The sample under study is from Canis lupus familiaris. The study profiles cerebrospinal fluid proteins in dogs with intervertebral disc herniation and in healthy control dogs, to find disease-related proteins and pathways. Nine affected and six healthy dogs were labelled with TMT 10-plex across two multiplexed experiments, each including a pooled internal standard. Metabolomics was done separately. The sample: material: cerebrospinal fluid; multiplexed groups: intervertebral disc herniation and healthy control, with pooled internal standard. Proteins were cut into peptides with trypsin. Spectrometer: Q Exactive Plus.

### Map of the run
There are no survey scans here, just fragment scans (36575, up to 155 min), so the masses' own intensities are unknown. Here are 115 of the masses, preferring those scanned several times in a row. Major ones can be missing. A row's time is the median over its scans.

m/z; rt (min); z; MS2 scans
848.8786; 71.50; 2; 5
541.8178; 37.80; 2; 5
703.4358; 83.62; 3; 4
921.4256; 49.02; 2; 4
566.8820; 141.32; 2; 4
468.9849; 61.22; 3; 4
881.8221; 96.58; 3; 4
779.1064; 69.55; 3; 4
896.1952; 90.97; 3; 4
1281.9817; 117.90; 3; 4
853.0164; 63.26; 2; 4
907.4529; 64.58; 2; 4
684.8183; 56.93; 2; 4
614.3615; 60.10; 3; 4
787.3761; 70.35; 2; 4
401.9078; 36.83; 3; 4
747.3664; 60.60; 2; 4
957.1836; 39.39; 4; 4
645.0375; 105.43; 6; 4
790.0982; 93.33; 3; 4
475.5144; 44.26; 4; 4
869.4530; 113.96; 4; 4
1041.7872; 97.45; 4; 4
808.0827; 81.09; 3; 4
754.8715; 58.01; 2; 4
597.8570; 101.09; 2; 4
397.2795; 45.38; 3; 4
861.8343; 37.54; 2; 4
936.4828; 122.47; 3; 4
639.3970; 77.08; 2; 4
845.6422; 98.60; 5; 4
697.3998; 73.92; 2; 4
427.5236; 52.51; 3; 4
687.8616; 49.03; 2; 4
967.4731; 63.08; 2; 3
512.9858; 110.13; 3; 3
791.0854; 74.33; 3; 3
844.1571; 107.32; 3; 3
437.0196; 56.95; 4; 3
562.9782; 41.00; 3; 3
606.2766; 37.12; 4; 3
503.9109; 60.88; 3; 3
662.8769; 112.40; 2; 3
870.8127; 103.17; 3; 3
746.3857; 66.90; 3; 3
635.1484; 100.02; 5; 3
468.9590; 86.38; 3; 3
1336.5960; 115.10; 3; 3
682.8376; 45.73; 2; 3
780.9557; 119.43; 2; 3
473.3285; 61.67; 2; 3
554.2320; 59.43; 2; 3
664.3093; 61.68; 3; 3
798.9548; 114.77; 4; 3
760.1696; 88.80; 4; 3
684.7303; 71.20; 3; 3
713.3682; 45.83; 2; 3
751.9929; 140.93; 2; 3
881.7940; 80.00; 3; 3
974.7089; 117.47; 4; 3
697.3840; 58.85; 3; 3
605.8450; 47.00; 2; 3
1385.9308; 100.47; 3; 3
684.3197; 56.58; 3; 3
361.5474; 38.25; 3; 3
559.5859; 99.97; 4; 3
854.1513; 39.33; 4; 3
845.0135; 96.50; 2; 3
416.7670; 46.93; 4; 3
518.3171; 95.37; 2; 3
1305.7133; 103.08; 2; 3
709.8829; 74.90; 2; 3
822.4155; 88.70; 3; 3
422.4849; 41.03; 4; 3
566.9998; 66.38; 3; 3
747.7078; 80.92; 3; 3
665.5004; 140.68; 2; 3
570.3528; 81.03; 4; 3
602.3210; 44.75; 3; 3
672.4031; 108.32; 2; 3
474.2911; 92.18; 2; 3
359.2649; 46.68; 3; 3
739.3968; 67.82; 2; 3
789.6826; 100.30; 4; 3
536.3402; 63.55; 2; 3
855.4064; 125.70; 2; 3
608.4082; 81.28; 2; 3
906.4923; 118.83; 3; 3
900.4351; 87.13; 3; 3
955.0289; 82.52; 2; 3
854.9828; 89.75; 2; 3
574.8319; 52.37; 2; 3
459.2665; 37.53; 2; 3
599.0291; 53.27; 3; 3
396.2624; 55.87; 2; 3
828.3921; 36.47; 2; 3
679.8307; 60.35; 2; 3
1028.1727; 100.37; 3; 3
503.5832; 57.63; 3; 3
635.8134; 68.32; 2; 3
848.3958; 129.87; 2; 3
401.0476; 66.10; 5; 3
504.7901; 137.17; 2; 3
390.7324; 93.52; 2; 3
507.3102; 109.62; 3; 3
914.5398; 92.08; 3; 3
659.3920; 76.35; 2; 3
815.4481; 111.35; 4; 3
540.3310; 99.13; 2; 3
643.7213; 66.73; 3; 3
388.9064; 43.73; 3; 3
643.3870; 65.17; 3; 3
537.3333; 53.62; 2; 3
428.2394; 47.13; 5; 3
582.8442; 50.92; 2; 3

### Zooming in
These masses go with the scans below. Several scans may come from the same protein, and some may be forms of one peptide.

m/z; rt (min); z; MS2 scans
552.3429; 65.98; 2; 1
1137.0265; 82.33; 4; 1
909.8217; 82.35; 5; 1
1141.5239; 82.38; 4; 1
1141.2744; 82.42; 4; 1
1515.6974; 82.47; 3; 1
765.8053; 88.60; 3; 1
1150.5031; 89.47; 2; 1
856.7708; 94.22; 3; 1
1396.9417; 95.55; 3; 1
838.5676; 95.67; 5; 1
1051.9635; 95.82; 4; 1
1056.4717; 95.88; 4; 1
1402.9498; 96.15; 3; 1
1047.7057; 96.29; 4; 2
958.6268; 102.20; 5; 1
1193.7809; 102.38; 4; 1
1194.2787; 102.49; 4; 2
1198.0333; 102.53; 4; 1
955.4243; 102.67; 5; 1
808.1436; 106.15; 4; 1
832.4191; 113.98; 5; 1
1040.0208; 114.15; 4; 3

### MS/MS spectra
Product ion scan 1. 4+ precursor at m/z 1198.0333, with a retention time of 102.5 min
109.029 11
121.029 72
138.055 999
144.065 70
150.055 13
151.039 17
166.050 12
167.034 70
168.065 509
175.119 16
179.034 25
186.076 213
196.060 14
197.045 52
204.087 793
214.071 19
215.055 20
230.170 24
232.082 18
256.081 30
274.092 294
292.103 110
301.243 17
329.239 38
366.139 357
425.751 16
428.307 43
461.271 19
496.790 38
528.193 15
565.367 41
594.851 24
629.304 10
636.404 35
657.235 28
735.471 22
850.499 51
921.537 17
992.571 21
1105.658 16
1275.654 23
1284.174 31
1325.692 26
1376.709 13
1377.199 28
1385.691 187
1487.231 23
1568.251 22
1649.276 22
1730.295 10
Proposed sequence: (+229.16)-VVHAVDAALTAFNAQSNGSYFR with an N-glycan of about 2222 Da, composition not settled (probable)
Peak annotations:
138.055 oxonium HexNAc fragment
204.087 oxonium HexNAc
168.065 oxonium HexNAc-2H2O
366.139 oxonium HexHexNAc
274.092 oxonium NeuAc-H2O
186.076 oxonium HexNAc-H2O
1385.691 Y1²⁺
292.103 oxonium NeuAc
144.065 oxonium HexNAc fragment
850.499 b6
428.307 b2
565.367 b3
329.239 b1
496.790 b8²⁺
636.404 b4
1284.174 Y0²⁺
657.235 oxonium HexHexNAcNeuAc
230.170 intact tag
594.851 b10-H2O²⁺
1487.231 Y2²⁺
735.471 b5
992.571 b8
461.271 b7²⁺
921.537 b7
301.243 a1
425.751 b6²⁺
175.119 y1
1105.658 b9
528.193 oxonium Hex2HexNAc
629.304 y5

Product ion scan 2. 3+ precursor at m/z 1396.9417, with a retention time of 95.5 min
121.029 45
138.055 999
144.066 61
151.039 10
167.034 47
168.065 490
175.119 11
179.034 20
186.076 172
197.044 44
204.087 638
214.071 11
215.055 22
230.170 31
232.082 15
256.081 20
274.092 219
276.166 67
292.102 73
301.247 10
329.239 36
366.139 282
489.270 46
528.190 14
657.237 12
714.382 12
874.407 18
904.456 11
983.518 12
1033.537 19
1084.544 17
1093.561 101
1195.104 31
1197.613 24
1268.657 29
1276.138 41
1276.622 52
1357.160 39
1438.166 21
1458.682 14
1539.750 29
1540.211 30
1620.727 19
Proposed sequence: (+229.16)-VC(+57.02)PQC(+57.02)PLLAPLN(+2204.77)DTR isolated at M+1 (probable)
Peak annotations:
138.055 oxonium HexNAc fragment
204.087 oxonium HexNAc
168.065 oxonium HexNAc-2H2O
366.139 oxonium HexHexNAc
274.092 oxonium NeuAc-H2O
186.076 oxonium HexNAc-H2O
1093.561 Y1²⁺
292.102 oxonium NeuAc
276.166 y2
144.066 oxonium HexNAc fragment
489.270 b2
1276.138 Y3²⁺
1357.160 Y4²⁺
329.239 b1
230.170 intact tag
1195.104 Y2²⁺
1268.657 b9
1197.613 b8
1438.166 Y5²⁺
874.407 b5
1084.544 b7
528.190 oxonium Hex2HexNAc
657.237 oxonium HexHexNAcNeuAc
714.382 b4
175.119 y1
301.247 a1

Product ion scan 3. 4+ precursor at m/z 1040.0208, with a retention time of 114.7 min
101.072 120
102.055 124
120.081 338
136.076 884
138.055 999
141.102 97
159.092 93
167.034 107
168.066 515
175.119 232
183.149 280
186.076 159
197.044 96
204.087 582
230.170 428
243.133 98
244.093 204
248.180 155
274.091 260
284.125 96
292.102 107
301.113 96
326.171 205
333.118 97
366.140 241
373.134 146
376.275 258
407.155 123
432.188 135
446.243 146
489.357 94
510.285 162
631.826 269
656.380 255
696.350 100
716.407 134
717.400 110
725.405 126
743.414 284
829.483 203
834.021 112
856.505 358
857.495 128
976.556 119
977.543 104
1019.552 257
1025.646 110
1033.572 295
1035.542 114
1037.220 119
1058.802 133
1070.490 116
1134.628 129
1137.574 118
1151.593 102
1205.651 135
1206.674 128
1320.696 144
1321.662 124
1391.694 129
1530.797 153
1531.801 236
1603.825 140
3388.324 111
Proposed sequence: (+229.16)-ESPLSLYNEELVSMNVQGDYEPIDATGFININSLR (confident)
Peak annotations:
136.076 imm. Y
230.170 intact tag
856.505 b6
120.081 imm. F
1033.572 y9
743.414 b5
1019.552 b7
656.380 b4
1531.801 y14 13C
175.119 y1
326.171 int PID
829.483 y7
1530.797 y14
446.243 b2
373.134 int NEE
1320.696 y12
1603.825 b12
432.188 int VSMN
1205.651 y11
716.407 y6
1134.628 y10
1391.694 b10
725.405 b5-H2O
102.055 imm. E
407.155 int YNE
101.072 imm. Q
976.556 y8
717.400 y13²⁺
301.113 int QGD

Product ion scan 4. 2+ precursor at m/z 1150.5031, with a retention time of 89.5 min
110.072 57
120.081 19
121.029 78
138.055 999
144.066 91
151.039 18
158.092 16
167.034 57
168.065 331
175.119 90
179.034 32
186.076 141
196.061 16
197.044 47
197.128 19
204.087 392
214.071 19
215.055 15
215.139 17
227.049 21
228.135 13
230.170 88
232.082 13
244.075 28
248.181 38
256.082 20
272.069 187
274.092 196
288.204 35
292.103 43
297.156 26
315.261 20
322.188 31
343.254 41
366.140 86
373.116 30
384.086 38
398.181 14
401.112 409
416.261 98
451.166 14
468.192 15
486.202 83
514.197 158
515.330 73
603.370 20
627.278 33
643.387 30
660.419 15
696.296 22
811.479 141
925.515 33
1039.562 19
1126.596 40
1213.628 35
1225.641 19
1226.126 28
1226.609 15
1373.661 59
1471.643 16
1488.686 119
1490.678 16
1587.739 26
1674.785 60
Proposed sequence: no confident match

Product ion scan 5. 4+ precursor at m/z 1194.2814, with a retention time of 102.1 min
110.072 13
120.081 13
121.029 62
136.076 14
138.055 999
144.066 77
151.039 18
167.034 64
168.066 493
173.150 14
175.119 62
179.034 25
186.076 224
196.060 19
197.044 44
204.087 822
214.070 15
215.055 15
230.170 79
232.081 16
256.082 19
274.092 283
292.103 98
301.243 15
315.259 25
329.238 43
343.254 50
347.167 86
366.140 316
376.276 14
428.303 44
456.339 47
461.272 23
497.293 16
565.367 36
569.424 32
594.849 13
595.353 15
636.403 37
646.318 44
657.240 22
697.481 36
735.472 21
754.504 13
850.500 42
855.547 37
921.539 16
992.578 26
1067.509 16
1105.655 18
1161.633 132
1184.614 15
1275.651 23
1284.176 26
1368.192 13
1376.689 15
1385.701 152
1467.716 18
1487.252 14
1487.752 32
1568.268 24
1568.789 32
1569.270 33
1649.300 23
Proposed sequence: (+229.16)-VVHAVDAALTAFNAQSN(+2204.77)GSYFR isolated at M+2 (probable)
Peak annotations:
138.055 oxonium HexNAc fragment
204.087 oxonium HexNAc
168.066 oxonium HexNAc-2H2O
366.140 oxonium HexHexNAc
274.092 oxonium NeuAc-H2O
186.076 oxonium HexNAc-H2O
1385.701 Y1²⁺
292.103 oxonium NeuAc
230.170 intact tag
144.066 oxonium HexNAc fragment
175.119 y1
428.303 b2
329.238 b1
850.500 b6
636.403 b4
565.367 b3
1487.752 Y2²⁺ 13C
1284.176 Y0²⁺
992.578 b8
1568.268 Y3²⁺
1649.300 Y4²⁺
461.272 b7²⁺
657.240 oxonium HexHexNAcNeuAc
735.472 b5
1105.655 b9
921.539 b7
595.353 b10-H2O²⁺ 13C
301.243 a1
136.076 imm. Y
1487.252 Y2²⁺
594.849 b10-H2O²⁺
120.081 imm. F
110.072 imm. H

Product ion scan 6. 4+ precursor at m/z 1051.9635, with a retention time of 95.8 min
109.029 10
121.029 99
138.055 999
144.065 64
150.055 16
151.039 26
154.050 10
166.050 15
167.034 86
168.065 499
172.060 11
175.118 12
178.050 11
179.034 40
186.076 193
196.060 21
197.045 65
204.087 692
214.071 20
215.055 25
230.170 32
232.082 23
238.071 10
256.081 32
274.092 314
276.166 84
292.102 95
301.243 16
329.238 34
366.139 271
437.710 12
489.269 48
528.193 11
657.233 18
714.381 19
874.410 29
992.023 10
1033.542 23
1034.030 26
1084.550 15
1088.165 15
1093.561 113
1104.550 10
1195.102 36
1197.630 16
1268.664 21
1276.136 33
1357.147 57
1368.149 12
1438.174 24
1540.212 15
Proposed sequence: (+229.16)-VC(+57.02)PQC(+57.02)PLLAPLNDTR with an N-glycan of about 2222 Da, composition not settled (probable)
Peak annotations:
138.055 oxonium HexNAc fragment
204.087 oxonium HexNAc
168.065 oxonium HexNAc-2H2O
274.092 oxonium NeuAc-H2O
366.139 oxonium HexHexNAc
186.076 oxonium HexNAc-H2O
1093.561 Y1²⁺
292.102 oxonium NeuAc
276.166 y2
144.065 oxonium HexNAc fragment
1357.147 Y4²⁺
489.269 b2
1195.102 Y2²⁺
329.238 b1
1276.136 Y3²⁺
230.170 intact tag
874.410 b5
1438.174 Y5²⁺
1268.664 b9
714.381 b4
657.233 oxonium HexHexNAcNeuAc
301.243 a1
1197.630 b8
1084.550 b7
175.118 y1
528.193 oxonium Hex2HexNAc
992.023 Y0²⁺

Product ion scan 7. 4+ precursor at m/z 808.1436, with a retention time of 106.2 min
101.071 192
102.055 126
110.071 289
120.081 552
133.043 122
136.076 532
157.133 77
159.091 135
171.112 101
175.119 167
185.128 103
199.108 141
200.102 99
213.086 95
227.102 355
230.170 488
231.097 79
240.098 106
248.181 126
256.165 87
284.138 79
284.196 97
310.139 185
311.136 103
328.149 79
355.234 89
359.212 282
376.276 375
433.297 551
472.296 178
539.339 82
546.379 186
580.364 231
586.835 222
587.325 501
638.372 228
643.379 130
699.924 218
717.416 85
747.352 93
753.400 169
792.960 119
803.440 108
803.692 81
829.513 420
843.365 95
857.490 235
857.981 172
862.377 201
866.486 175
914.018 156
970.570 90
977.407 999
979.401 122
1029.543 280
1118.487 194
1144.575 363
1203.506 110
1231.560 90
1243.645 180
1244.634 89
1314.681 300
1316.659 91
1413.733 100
Proposed sequence: (+229.16)-ELDC(+57.02)DDPETEQAALVAVDYIN(+0.98)NHVLR (confident)
Peak annotations:
977.407 b6
136.076 imm. Y
587.325 b3
230.170 intact tag
1144.575 y9
1314.681 y11
110.071 imm. H
359.212 b1
1029.543 y8
638.372 y5
862.377 b5
101.071 imm. Q
310.139 int PET-H2O
1243.645 y10
472.296 b2
866.486 y7
753.400 y6
175.119 y1
102.055 imm. E
133.043 imm. C(cam)
1203.506 b8
1413.733 y12
284.196 int ALV
747.352 b4
355.234 int AALV
256.165 int AAL
328.149 int PET

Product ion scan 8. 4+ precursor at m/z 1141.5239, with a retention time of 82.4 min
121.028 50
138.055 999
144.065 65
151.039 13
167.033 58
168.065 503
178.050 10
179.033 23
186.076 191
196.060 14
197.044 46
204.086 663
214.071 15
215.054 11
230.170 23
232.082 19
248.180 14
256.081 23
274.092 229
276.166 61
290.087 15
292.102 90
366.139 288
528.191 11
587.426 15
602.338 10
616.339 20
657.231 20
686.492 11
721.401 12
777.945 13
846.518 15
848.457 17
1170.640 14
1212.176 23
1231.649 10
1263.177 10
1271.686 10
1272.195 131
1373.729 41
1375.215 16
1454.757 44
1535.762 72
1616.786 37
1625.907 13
Proposed sequence: (+229.16)-K(+229.16)VC(+57.02)PQC(+57.02)PLLAPLNDTR plus an N-glycan near 2223 Da; its composition is open (probable)
Peak annotations:
138.055 oxonium HexNAc fragment
204.086 oxonium HexNAc
168.065 oxonium HexNAc-2H2O
366.139 oxonium HexHexNAc
186.076 oxonium HexNAc-H2O
1272.195 Y1²⁺
1535.762 Y4²⁺
144.065 oxonium HexNAc fragment
276.166 y2
1454.757 Y3²⁺
1373.729 Y2²⁺
1616.786 Y5²⁺
230.170 intact tag
616.339 b6²⁺
848.457 Y1³⁺
587.426 b1
846.518 b3
1170.640 Y0²⁺
777.945 b9²⁺
1625.907 b10
721.401 b8²⁺
528.191 oxonium Hex2HexNAc
686.492 b2
1231.649 b6

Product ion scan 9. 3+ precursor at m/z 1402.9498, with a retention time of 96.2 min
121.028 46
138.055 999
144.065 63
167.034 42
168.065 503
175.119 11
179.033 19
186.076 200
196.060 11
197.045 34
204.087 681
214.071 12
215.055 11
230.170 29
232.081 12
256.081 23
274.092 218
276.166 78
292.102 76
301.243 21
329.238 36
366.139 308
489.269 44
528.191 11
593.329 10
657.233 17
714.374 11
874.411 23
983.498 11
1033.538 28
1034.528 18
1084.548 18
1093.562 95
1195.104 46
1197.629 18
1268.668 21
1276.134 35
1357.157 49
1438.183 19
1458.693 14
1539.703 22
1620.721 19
Proposed sequence: (+229.16)-VC(+57.02)PQC(+57.02)PLLAPLNDTR with an N-glycan of about 2223 Da, composition not settled, taking the precursor as the M+1 isotope peak (probable)
Peak annotations:
138.055 oxonium HexNAc fragment
204.087 oxonium HexNAc
168.065 oxonium HexNAc-2H2O
366.139 oxonium HexHexNAc
186.076 oxonium HexNAc-H2O
1093.562 Y1²⁺
276.166 y2
144.065 oxonium HexNAc fragment
1357.157 Y4²⁺
1195.104 Y2²⁺
489.269 b2
329.238 b1
1276.134 Y3²⁺
230.170 intact tag
874.411 b5
301.243 a1
1268.668 b9
1438.183 Y5²⁺
1197.629 b8
1084.548 b7
175.119 y1
714.374 b4
528.191 oxonium Hex2HexNAc

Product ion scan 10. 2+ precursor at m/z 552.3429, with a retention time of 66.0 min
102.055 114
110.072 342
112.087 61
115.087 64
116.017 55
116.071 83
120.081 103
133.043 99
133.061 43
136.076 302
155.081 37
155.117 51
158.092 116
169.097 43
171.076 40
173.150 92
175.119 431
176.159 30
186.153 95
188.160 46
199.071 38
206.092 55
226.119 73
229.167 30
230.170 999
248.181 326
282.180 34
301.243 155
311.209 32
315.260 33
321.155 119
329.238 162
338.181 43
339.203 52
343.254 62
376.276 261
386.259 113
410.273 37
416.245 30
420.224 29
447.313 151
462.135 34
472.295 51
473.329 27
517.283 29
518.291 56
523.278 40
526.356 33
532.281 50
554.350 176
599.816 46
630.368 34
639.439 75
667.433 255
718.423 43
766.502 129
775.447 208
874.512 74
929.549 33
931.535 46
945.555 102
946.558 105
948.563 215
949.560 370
Proposed sequence: (+229.16)-VGPALVYR (confident)
Peak annotations:
230.170 intact tag
175.119 y1
136.076 imm. Y
667.433 b5
775.447 y7
554.350 b4
329.238 b1
301.243 a1
766.502 b6
321.155 y2-NH3
158.092 y1-NH3
386.259 b2
639.439 a5
226.119 int GPA
112.087 imm. R-NH3
339.203 int GPAL
718.423 y6
338.181 y2
282.180 int PAL
526.356 a4
420.224 y3-NH3

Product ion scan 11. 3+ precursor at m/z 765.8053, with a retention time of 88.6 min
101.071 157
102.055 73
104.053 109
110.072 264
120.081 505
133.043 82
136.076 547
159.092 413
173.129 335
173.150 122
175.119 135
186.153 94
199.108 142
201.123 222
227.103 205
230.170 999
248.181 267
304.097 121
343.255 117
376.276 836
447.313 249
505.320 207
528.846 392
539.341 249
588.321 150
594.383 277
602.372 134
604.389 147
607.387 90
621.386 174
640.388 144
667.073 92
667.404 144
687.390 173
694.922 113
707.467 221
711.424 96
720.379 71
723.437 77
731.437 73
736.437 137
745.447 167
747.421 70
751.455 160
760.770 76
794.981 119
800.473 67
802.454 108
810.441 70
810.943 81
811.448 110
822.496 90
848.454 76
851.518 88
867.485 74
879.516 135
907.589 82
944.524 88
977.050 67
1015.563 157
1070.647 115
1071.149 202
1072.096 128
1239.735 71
Proposed sequence: (+229.16)-LLK(+229.16)QDGQFTVLFAK(+229.16) (confident)
Peak annotations:
230.170 intact tag
376.276 y1
120.081 imm. F
528.846 b5²⁺
594.383 y3
447.313 y2
707.467 y4
621.386 b7²⁺
745.447 b9²⁺
101.071 imm. Q
736.437 b9-H2O²⁺
794.981 b10²⁺
343.255 b1
694.922 b8²⁺
851.518 b11²⁺
907.589 y6
1239.735 y9
Further peaks fit a co-eluting peptide: (+229.16)-ETQVLSGAWLQQTYPEGTQATYK(+229.16), 4+, precursor 765.15. Ions: y2 539.341, b3 588.321, y3 640.388, b4 687.390, y4 711.424, b5 800.473, b7 944.524, b8 1015.563

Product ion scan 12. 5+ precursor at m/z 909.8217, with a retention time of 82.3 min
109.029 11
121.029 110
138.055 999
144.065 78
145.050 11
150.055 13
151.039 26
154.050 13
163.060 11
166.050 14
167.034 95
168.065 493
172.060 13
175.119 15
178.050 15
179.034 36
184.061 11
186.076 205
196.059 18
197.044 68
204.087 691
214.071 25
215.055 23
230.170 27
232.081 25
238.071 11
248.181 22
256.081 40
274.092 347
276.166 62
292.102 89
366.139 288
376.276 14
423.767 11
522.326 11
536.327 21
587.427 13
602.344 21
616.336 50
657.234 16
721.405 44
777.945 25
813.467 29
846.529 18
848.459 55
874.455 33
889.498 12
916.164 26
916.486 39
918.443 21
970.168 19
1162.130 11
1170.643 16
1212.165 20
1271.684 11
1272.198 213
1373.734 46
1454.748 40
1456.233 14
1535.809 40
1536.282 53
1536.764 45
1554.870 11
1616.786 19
Proposed sequence: (+229.16)-K(+229.16)VC(+57.02)PQC(+57.02)PLLAPLN(+2204.77)DTR (probable)
Peak annotations:
138.055 oxonium HexNAc fragment
204.087 oxonium HexNAc
168.065 oxonium HexNAc-2H2O
274.092 oxonium NeuAc-H2O
366.139 oxonium HexHexNAc
1272.198 Y1²⁺
186.076 oxonium HexNAc-H2O
292.102 oxonium NeuAc
144.065 oxonium HexNAc fragment
276.166 y2
848.459 Y1³⁺
616.336 b6²⁺
1373.734 Y2²⁺
721.405 b8²⁺
1454.748 Y3²⁺
813.467 b10²⁺
230.170 intact tag
777.945 b9²⁺
536.327 b5²⁺
970.168 Y3³⁺
846.529 b3
1170.643 Y0²⁺
657.234 oxonium HexHexNAcNeuAc
175.119 y1
587.427 b1
423.767 b3²⁺

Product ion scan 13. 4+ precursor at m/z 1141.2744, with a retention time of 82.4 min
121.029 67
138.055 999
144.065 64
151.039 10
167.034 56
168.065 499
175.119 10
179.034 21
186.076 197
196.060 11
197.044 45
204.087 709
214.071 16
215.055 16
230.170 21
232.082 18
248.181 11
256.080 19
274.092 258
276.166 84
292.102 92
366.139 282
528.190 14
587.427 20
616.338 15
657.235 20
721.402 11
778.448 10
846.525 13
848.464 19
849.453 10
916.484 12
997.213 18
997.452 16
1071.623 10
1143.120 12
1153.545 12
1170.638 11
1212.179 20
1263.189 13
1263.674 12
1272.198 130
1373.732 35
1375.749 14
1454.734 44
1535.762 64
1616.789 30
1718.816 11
Proposed sequence: (+229.16)-K(+229.16)VC(+57.02)PQC(+57.02)PLLAPLNDTR plus an N-glycan near 2222 Da; its composition is open (probable)
Peak annotations:
138.055 oxonium HexNAc fragment
204.087 oxonium HexNAc
168.065 oxonium HexNAc-2H2O
366.139 oxonium HexHexNAc
274.092 oxonium NeuAc-H2O
186.076 oxonium HexNAc-H2O
1272.198 Y1²⁺
292.102 oxonium NeuAc
276.166 y2
144.065 oxonium HexNAc fragment
1373.732 Y2²⁺
230.170 intact tag
587.427 b1
657.235 oxonium HexHexNAcNeuAc
848.464 Y1³⁺
616.338 b6²⁺
528.190 oxonium Hex2HexNAc
846.525 b3
721.402 b8²⁺
1170.638 Y0²⁺
175.119 y1

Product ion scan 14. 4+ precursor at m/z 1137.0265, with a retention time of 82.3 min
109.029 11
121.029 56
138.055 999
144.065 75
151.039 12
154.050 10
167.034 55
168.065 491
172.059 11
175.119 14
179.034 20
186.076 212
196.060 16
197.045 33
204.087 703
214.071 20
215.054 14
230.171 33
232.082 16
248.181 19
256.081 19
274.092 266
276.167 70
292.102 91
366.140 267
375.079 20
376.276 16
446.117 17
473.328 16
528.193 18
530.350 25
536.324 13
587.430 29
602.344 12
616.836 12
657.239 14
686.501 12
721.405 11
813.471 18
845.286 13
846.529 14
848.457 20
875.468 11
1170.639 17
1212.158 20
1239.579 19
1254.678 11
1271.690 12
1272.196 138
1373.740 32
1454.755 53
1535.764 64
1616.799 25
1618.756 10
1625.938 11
Proposed sequence: (+229.16)-K(+229.16)VC(+57.02)PQC(+57.02)PLLAPLN(+2204.77)DTR (probable)
Peak annotations:
138.055 oxonium HexNAc fragment
204.087 oxonium HexNAc
168.065 oxonium HexNAc-2H2O
366.140 oxonium HexHexNAc
274.092 oxonium NeuAc-H2O
186.076 oxonium HexNAc-H2O
1272.196 Y1²⁺
292.102 oxonium NeuAc
144.065 oxonium HexNAc fragment
276.167 y2
1535.764 Y4²⁺
1454.755 Y3²⁺
230.171 intact tag
1373.740 Y2²⁺
587.430 b1
1616.799 Y5²⁺
848.457 Y1³⁺
813.471 b10²⁺
528.193 oxonium Hex2HexNAc
1170.639 Y0²⁺
846.529 b3
175.119 y1
657.239 oxonium HexHexNAcNeuAc
536.324 b5²⁺
686.501 b2
721.405 b8²⁺
1625.938 b10

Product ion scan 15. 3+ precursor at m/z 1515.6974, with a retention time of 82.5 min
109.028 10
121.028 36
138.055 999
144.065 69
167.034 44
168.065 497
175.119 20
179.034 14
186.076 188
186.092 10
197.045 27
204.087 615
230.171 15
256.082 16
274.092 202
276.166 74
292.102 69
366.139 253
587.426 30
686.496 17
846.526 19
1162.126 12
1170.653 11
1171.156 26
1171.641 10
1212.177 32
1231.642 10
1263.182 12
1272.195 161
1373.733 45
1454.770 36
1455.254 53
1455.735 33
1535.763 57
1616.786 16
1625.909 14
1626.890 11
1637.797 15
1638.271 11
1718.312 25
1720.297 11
Proposed sequence: (+229.16)-K(+229.16)VC(+57.02)PQC(+57.02)PLLAPLN(+2204.77)DTR (probable)
Peak annotations:
138.055 oxonium HexNAc fragment
204.087 oxonium HexNAc
168.065 oxonium HexNAc-2H2O
366.139 oxonium HexHexNAc
274.092 oxonium NeuAc-H2O
186.076 oxonium HexNAc-H2O
1272.195 Y1²⁺
276.166 y2
144.065 oxonium HexNAc fragment
292.102 oxonium NeuAc
1373.733 Y2²⁺
587.426 b1
1171.156 Y0²⁺ 13C
175.119 y1
846.526 b3
686.496 b2
230.171 intact tag
1170.653 Y0²⁺

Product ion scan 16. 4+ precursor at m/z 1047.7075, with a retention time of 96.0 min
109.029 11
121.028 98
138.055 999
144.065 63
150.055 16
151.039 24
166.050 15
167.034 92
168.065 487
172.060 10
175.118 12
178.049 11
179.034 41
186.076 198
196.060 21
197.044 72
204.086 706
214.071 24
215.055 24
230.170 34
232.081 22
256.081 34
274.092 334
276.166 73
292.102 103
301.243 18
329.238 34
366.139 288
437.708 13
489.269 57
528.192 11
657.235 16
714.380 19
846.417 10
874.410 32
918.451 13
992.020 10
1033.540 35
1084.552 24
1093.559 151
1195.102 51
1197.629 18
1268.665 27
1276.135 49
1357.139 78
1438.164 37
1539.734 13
Proposed sequence: (+229.16)-VC(+57.02)PQC(+57.02)PLLAPLN(+2204.77)DTR (probable)
Peak annotations:
138.055 oxonium HexNAc fragment
204.086 oxonium HexNAc
168.065 oxonium HexNAc-2H2O
274.092 oxonium NeuAc-H2O
366.139 oxonium HexHexNAc
186.076 oxonium HexNAc-H2O
1093.559 Y1²⁺
292.102 oxonium NeuAc
1357.139 Y4²⁺
276.166 y2
144.065 oxonium HexNAc fragment
489.269 b2
1195.102 Y2²⁺
1276.135 Y3²⁺
329.238 b1
230.170 intact tag
874.410 b5
1268.665 b9
1084.552 b7
714.380 b4
1197.629 b8
301.243 a1
657.235 oxonium HexHexNAcNeuAc
175.118 y1
528.192 oxonium Hex2HexNAc
992.020 Y0²⁺
846.417 a5

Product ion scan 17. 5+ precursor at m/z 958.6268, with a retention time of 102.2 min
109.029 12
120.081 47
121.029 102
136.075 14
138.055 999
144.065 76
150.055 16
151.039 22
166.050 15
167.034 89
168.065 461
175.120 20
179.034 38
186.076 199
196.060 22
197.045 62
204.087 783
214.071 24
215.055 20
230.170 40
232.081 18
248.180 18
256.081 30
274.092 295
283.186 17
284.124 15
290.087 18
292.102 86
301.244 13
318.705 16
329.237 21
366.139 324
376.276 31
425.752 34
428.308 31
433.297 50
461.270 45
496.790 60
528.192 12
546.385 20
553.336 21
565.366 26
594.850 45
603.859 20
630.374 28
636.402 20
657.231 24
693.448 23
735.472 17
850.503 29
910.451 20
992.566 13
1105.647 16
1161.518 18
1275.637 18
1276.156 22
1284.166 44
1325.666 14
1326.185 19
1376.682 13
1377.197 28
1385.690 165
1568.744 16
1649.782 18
Proposed sequence: (+229.16)-VVHAVDAALTAFNAQSNGSYFR with an N-glycan of about 2222 Da, composition not settled (probable)
Peak annotations:
138.055 oxonium HexNAc fragment
204.087 oxonium HexNAc
168.065 oxonium HexNAc-2H2O
366.139 oxonium HexHexNAc
274.092 oxonium NeuAc-H2O
186.076 oxonium HexNAc-H2O
1385.690 Y1²⁺
292.102 oxonium NeuAc
144.065 oxonium HexNAc fragment
496.790 b8²⁺
120.081 imm. F
461.270 b7²⁺
594.850 b10-H2O²⁺
1284.166 Y0²⁺
230.170 intact tag
425.752 b6²⁺
428.308 b2
850.503 b6
630.374 b11-H2O²⁺
565.366 b3
657.231 oxonium HexHexNAcNeuAc
329.237 b1
553.336 b9²⁺
175.120 y1
636.402 b4
603.859 b10²⁺
735.472 b5
283.186 b3²⁺
318.705 b4²⁺
1105.647 b9
136.075 imm. Y
992.566 b8
301.244 a1
528.192 oxonium Hex2HexNAc

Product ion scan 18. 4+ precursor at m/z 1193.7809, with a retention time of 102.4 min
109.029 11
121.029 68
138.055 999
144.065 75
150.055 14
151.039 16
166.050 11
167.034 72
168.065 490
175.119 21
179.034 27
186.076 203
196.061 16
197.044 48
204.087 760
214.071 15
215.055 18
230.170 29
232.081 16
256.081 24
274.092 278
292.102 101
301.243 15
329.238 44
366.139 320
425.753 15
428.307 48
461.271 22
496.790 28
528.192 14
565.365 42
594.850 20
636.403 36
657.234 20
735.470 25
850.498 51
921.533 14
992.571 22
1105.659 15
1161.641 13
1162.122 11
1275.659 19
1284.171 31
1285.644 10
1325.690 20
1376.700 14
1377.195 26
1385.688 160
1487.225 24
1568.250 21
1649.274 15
Proposed sequence: no confident match

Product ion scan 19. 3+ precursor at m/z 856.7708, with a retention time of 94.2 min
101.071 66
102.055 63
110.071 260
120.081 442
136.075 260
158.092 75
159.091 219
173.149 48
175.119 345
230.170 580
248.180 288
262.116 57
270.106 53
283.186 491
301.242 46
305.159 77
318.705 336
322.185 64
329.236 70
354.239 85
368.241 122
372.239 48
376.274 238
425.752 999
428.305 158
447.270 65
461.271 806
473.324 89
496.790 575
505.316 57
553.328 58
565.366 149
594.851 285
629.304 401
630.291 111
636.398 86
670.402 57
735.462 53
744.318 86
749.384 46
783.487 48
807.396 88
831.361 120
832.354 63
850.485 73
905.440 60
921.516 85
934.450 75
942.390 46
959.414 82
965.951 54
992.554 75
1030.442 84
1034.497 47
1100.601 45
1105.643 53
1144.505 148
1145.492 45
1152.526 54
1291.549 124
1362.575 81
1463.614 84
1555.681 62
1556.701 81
Proposed sequence: (+229.16)-VVHAVDAALTAFNAQSN(+0.98)GSYFR (confident)
Peak annotations:
425.752 b6²⁺
461.271 b7²⁺
230.170 intact tag
496.790 b8²⁺
283.186 b3²⁺
120.081 imm. F
629.304 y5
175.119 y1
318.705 b4²⁺
594.851 b10-H2O²⁺
110.071 imm. H
136.075 imm. Y
428.305 b2
565.366 b3
1144.505 y10
1291.549 y11
368.241 b5²⁺
831.361 y7
636.398 b4
744.318 y6
921.516 b7
1030.442 y9
959.414 y8
1362.575 y12
305.159 y2-NH3
158.092 y1-NH3
992.554 b8
850.485 b6
329.236 b1
101.071 imm. Q
322.185 y2
553.328 b9²⁺
262.116 int FN
735.462 b5
1105.643 b9
301.242 a1
942.390 y8-NH3

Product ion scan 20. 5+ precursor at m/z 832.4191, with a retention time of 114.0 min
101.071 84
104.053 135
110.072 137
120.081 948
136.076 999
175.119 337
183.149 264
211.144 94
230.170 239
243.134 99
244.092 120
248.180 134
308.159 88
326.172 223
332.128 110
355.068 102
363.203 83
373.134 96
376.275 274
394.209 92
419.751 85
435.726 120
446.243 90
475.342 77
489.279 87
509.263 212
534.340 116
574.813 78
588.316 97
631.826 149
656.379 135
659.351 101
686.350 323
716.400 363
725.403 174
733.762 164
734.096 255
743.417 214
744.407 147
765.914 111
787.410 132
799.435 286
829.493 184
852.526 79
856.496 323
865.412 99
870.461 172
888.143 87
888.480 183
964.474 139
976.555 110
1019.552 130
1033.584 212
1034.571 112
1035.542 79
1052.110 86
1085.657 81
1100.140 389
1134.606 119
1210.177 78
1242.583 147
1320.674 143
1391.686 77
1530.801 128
Proposed sequence: (+229.16)-ESPLSLYNEELVSMNVQGDYEPIDATGFININSLR isolated at M+1 (probable)
Peak annotations:
136.076 imm. Y
120.081 imm. F
716.400 y6
175.119 y1
856.496 b6
183.149 int PL-CO
230.170 intact tag
326.172 int PID
743.417 b5
1033.584 y9
829.493 y7
725.403 b5-H2O
1320.674 y12
656.379 b4
104.053 imm. M
1019.552 b7
1530.801 y14
244.092 int NE
1134.606 y10
765.914 y14²⁺
976.555 y8
243.134 int EL
373.134 int NEE
211.144 int PL
446.243 b2
489.279 y4
101.071 imm. Q
1391.686 b10

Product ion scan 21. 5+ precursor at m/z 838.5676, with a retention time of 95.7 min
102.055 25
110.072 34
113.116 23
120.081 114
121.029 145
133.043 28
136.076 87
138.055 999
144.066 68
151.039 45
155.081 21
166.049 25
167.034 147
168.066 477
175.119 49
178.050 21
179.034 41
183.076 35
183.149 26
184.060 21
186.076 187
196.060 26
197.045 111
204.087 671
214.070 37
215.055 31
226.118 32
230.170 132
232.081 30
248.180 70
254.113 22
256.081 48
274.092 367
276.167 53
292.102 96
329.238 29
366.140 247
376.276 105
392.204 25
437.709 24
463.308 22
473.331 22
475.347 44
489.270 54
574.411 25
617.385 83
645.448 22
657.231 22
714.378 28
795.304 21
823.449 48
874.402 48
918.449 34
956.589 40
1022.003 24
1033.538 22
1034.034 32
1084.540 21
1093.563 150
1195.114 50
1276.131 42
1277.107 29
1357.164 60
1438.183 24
Proposed sequence: (+229.16)-VC(+57.02)PQC(+57.02)PLLAPLN(+2204.77)DTR isolated at M+1 (probable)
Peak annotations:
138.055 oxonium HexNAc fragment
204.087 oxonium HexNAc
168.066 oxonium HexNAc-2H2O
274.092 oxonium NeuAc-H2O
366.140 oxonium HexHexNAc
186.076 oxonium HexNAc-H2O
1093.563 Y1²⁺
230.170 intact tag
292.102 oxonium NeuAc
144.066 oxonium HexNAc fragment
1357.164 Y4²⁺
489.270 b2
276.167 y2
1195.114 Y2²⁺
175.119 y1
874.402 b5
1276.131 Y3²⁺
226.118 int PQ
329.238 b1
714.378 b4
133.043 imm. C(cam)
1438.183 Y5²⁺
657.231 oxonium HexHexNAcNeuAc
1084.540 b7

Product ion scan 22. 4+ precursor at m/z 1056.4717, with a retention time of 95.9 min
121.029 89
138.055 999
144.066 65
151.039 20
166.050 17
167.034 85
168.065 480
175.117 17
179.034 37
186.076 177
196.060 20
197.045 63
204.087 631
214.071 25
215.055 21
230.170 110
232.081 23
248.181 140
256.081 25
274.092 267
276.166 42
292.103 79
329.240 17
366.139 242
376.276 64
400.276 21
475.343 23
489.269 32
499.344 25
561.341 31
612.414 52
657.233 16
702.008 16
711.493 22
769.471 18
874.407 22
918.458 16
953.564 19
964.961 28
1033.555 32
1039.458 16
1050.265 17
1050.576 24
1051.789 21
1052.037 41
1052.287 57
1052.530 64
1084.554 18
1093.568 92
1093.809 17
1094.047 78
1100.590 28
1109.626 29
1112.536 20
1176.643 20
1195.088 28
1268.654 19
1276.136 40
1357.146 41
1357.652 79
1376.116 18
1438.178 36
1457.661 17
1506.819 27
Proposed sequence: (+229.16)-VC(+57.02)PQC(+57.02)PLLAPLNDTR, glycosylated (about 2239 Da of glycan, composition uncertain), taking the precursor as the M+1 isotope peak (probable)
Peak annotations:
138.055 oxonium HexNAc fragment
204.087 oxonium HexNAc
168.065 oxonium HexNAc-2H2O
366.139 oxonium HexHexNAc
186.076 oxonium HexNAc-H2O
230.170 intact tag
1093.568 Y1²⁺
1357.652 Y4²⁺ 13C
144.066 oxonium HexNAc fragment
276.166 y2
1357.146 Y4²⁺
1276.136 Y3²⁺
1438.178 Y5²⁺
489.269 b2
1109.626 y10
1195.088 Y2²⁺
874.407 b5
1268.654 b9
1084.554 b7
175.117 y1
329.240 b1

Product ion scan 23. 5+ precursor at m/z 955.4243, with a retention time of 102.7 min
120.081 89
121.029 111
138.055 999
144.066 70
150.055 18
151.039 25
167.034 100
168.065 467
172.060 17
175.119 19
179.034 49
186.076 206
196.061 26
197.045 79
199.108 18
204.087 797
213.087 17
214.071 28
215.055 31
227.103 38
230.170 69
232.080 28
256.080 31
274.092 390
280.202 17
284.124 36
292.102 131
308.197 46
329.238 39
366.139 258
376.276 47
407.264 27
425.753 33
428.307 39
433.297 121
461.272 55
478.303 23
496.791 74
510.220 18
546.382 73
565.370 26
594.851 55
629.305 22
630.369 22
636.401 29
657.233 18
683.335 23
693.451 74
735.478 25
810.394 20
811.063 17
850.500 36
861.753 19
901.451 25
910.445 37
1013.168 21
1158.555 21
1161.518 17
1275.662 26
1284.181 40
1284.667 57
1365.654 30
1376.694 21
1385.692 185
Proposed sequence: (+229.16)-VVHAVDAALTAFNAQSN(+2204.77)GSYFR isolated at M+1 (probable)
Peak annotations:
138.055 oxonium HexNAc fragment
204.087 oxonium HexNAc
168.065 oxonium HexNAc-2H2O
274.092 oxonium NeuAc-H2O
366.139 oxonium HexHexNAc
186.076 oxonium HexNAc-H2O
1385.692 Y1²⁺
292.102 oxonium NeuAc
120.081 imm. F
496.791 b8²⁺
144.066 oxonium HexNAc fragment
230.170 intact tag
594.851 b10-H2O²⁺
461.272 b7²⁺
1284.181 Y0²⁺
428.307 b2
329.238 b1
850.500 b6
425.753 b6²⁺
636.401 b4
565.370 b3
735.478 b5
630.369 b11-H2O²⁺
629.305 y5
175.119 y1
657.233 oxonium HexHexNAcNeuAc

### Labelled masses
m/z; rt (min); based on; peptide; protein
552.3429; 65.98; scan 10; (+229.16)-VGPALVYR; AHSG
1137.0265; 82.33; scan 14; (+229.16)-K(+229.16)VC(+57.02)PQC(+57.02)PLLAPLN(+2204.77)DTR; AHSG
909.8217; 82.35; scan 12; (+229.16)-K(+229.16)VC(+57.02)PQC(+57.02)PLLAPLN(+2204.77)DTR; AHSG
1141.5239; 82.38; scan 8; (+229.16)-K(+229.16)VC(+57.02)PQC(+57.02)PLLAPLNDTR, glycosylated (about 2223 Da of glycan, composition uncertain); AHSG
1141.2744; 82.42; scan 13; (+229.16)-K(+229.16)VC(+57.02)PQC(+57.02)PLLAPLNDTR with an N-glycan of about 2222 Da, composition not settled; AHSG
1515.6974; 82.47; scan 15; (+229.16)-K(+229.16)VC(+57.02)PQC(+57.02)PLLAPLN(+2204.77)DTR; AHSG
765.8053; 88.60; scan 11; (+229.16)-LLK(+229.16)QDGQFTVLFAK(+229.16); AHSG
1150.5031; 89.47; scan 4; unassigned; -
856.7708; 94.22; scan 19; (+229.16)-VVHAVDAALTAFNAQSN(+0.98)GSYFR; AHSG
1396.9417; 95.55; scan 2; (+229.16)-VC(+57.02)PQC(+57.02)PLLAPLN(+2204.77)DTR isolated at M+1; AHSG
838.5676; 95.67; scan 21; (+229.16)-VC(+57.02)PQC(+57.02)PLLAPLN(+2204.77)DTR isolated at M+1; AHSG
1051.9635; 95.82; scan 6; (+229.16)-VC(+57.02)PQC(+57.02)PLLAPLNDTR plus an N-glycan near 2222 Da; its composition is open; AHSG
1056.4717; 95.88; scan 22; (+229.16)-VC(+57.02)PQC(+57.02)PLLAPLNDTR, glycosylated (about 2239 Da of glycan, composition uncertain), taking the precursor as the M+1 isotope peak; AHSG
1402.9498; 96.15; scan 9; (+229.16)-VC(+57.02)PQC(+57.02)PLLAPLNDTR plus an N-glycan near 2223 Da; its composition is open, taking the precursor as the M+1 isotope peak; AHSG
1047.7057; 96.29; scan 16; (+229.16)-VC(+57.02)PQC(+57.02)PLLAPLN(+2204.77)DTR; AHSG
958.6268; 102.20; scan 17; (+229.16)-VVHAVDAALTAFNAQSNGSYFR, glycosylated (about 2222 Da of glycan, composition uncertain); AHSG
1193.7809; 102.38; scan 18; unassigned; -
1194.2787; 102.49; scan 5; (+229.16)-VVHAVDAALTAFNAQSN(+2204.77)GSYFR isolated at M+2; AHSG
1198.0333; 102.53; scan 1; (+229.16)-VVHAVDAALTAFNAQSNGSYFR with an N-glycan of about 2222 Da, composition not settled; AHSG
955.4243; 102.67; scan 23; (+229.16)-VVHAVDAALTAFNAQSN(+2204.77)GSYFR isolated at M+1; AHSG
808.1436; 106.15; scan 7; (+229.16)-ELDC(+57.02)DDPETEQAALVAVDYIN(+0.98)NHVLR; AHSG
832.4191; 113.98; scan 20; (+229.16)-ESPLSLYNEELVSMNVQGDYEPIDATGFININSLR isolated at M+1; ASS1
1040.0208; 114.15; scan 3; (+229.16)-ESPLSLYNEELVSMNVQGDYEPIDATGFININSLR; ASS1

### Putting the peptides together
- Scans 1, 2, 5, 6, 7, 8, 9, 10, 11, 12, 13, 14, 15, 16, 17, 19, 21, 22 and 23: 6 peptides of Alpha-2-HS-glycoprotein (AHSG, A0A8C0P2U0). These scans cover residues 21-54, 118-131 and 144-181 of its 365 residues.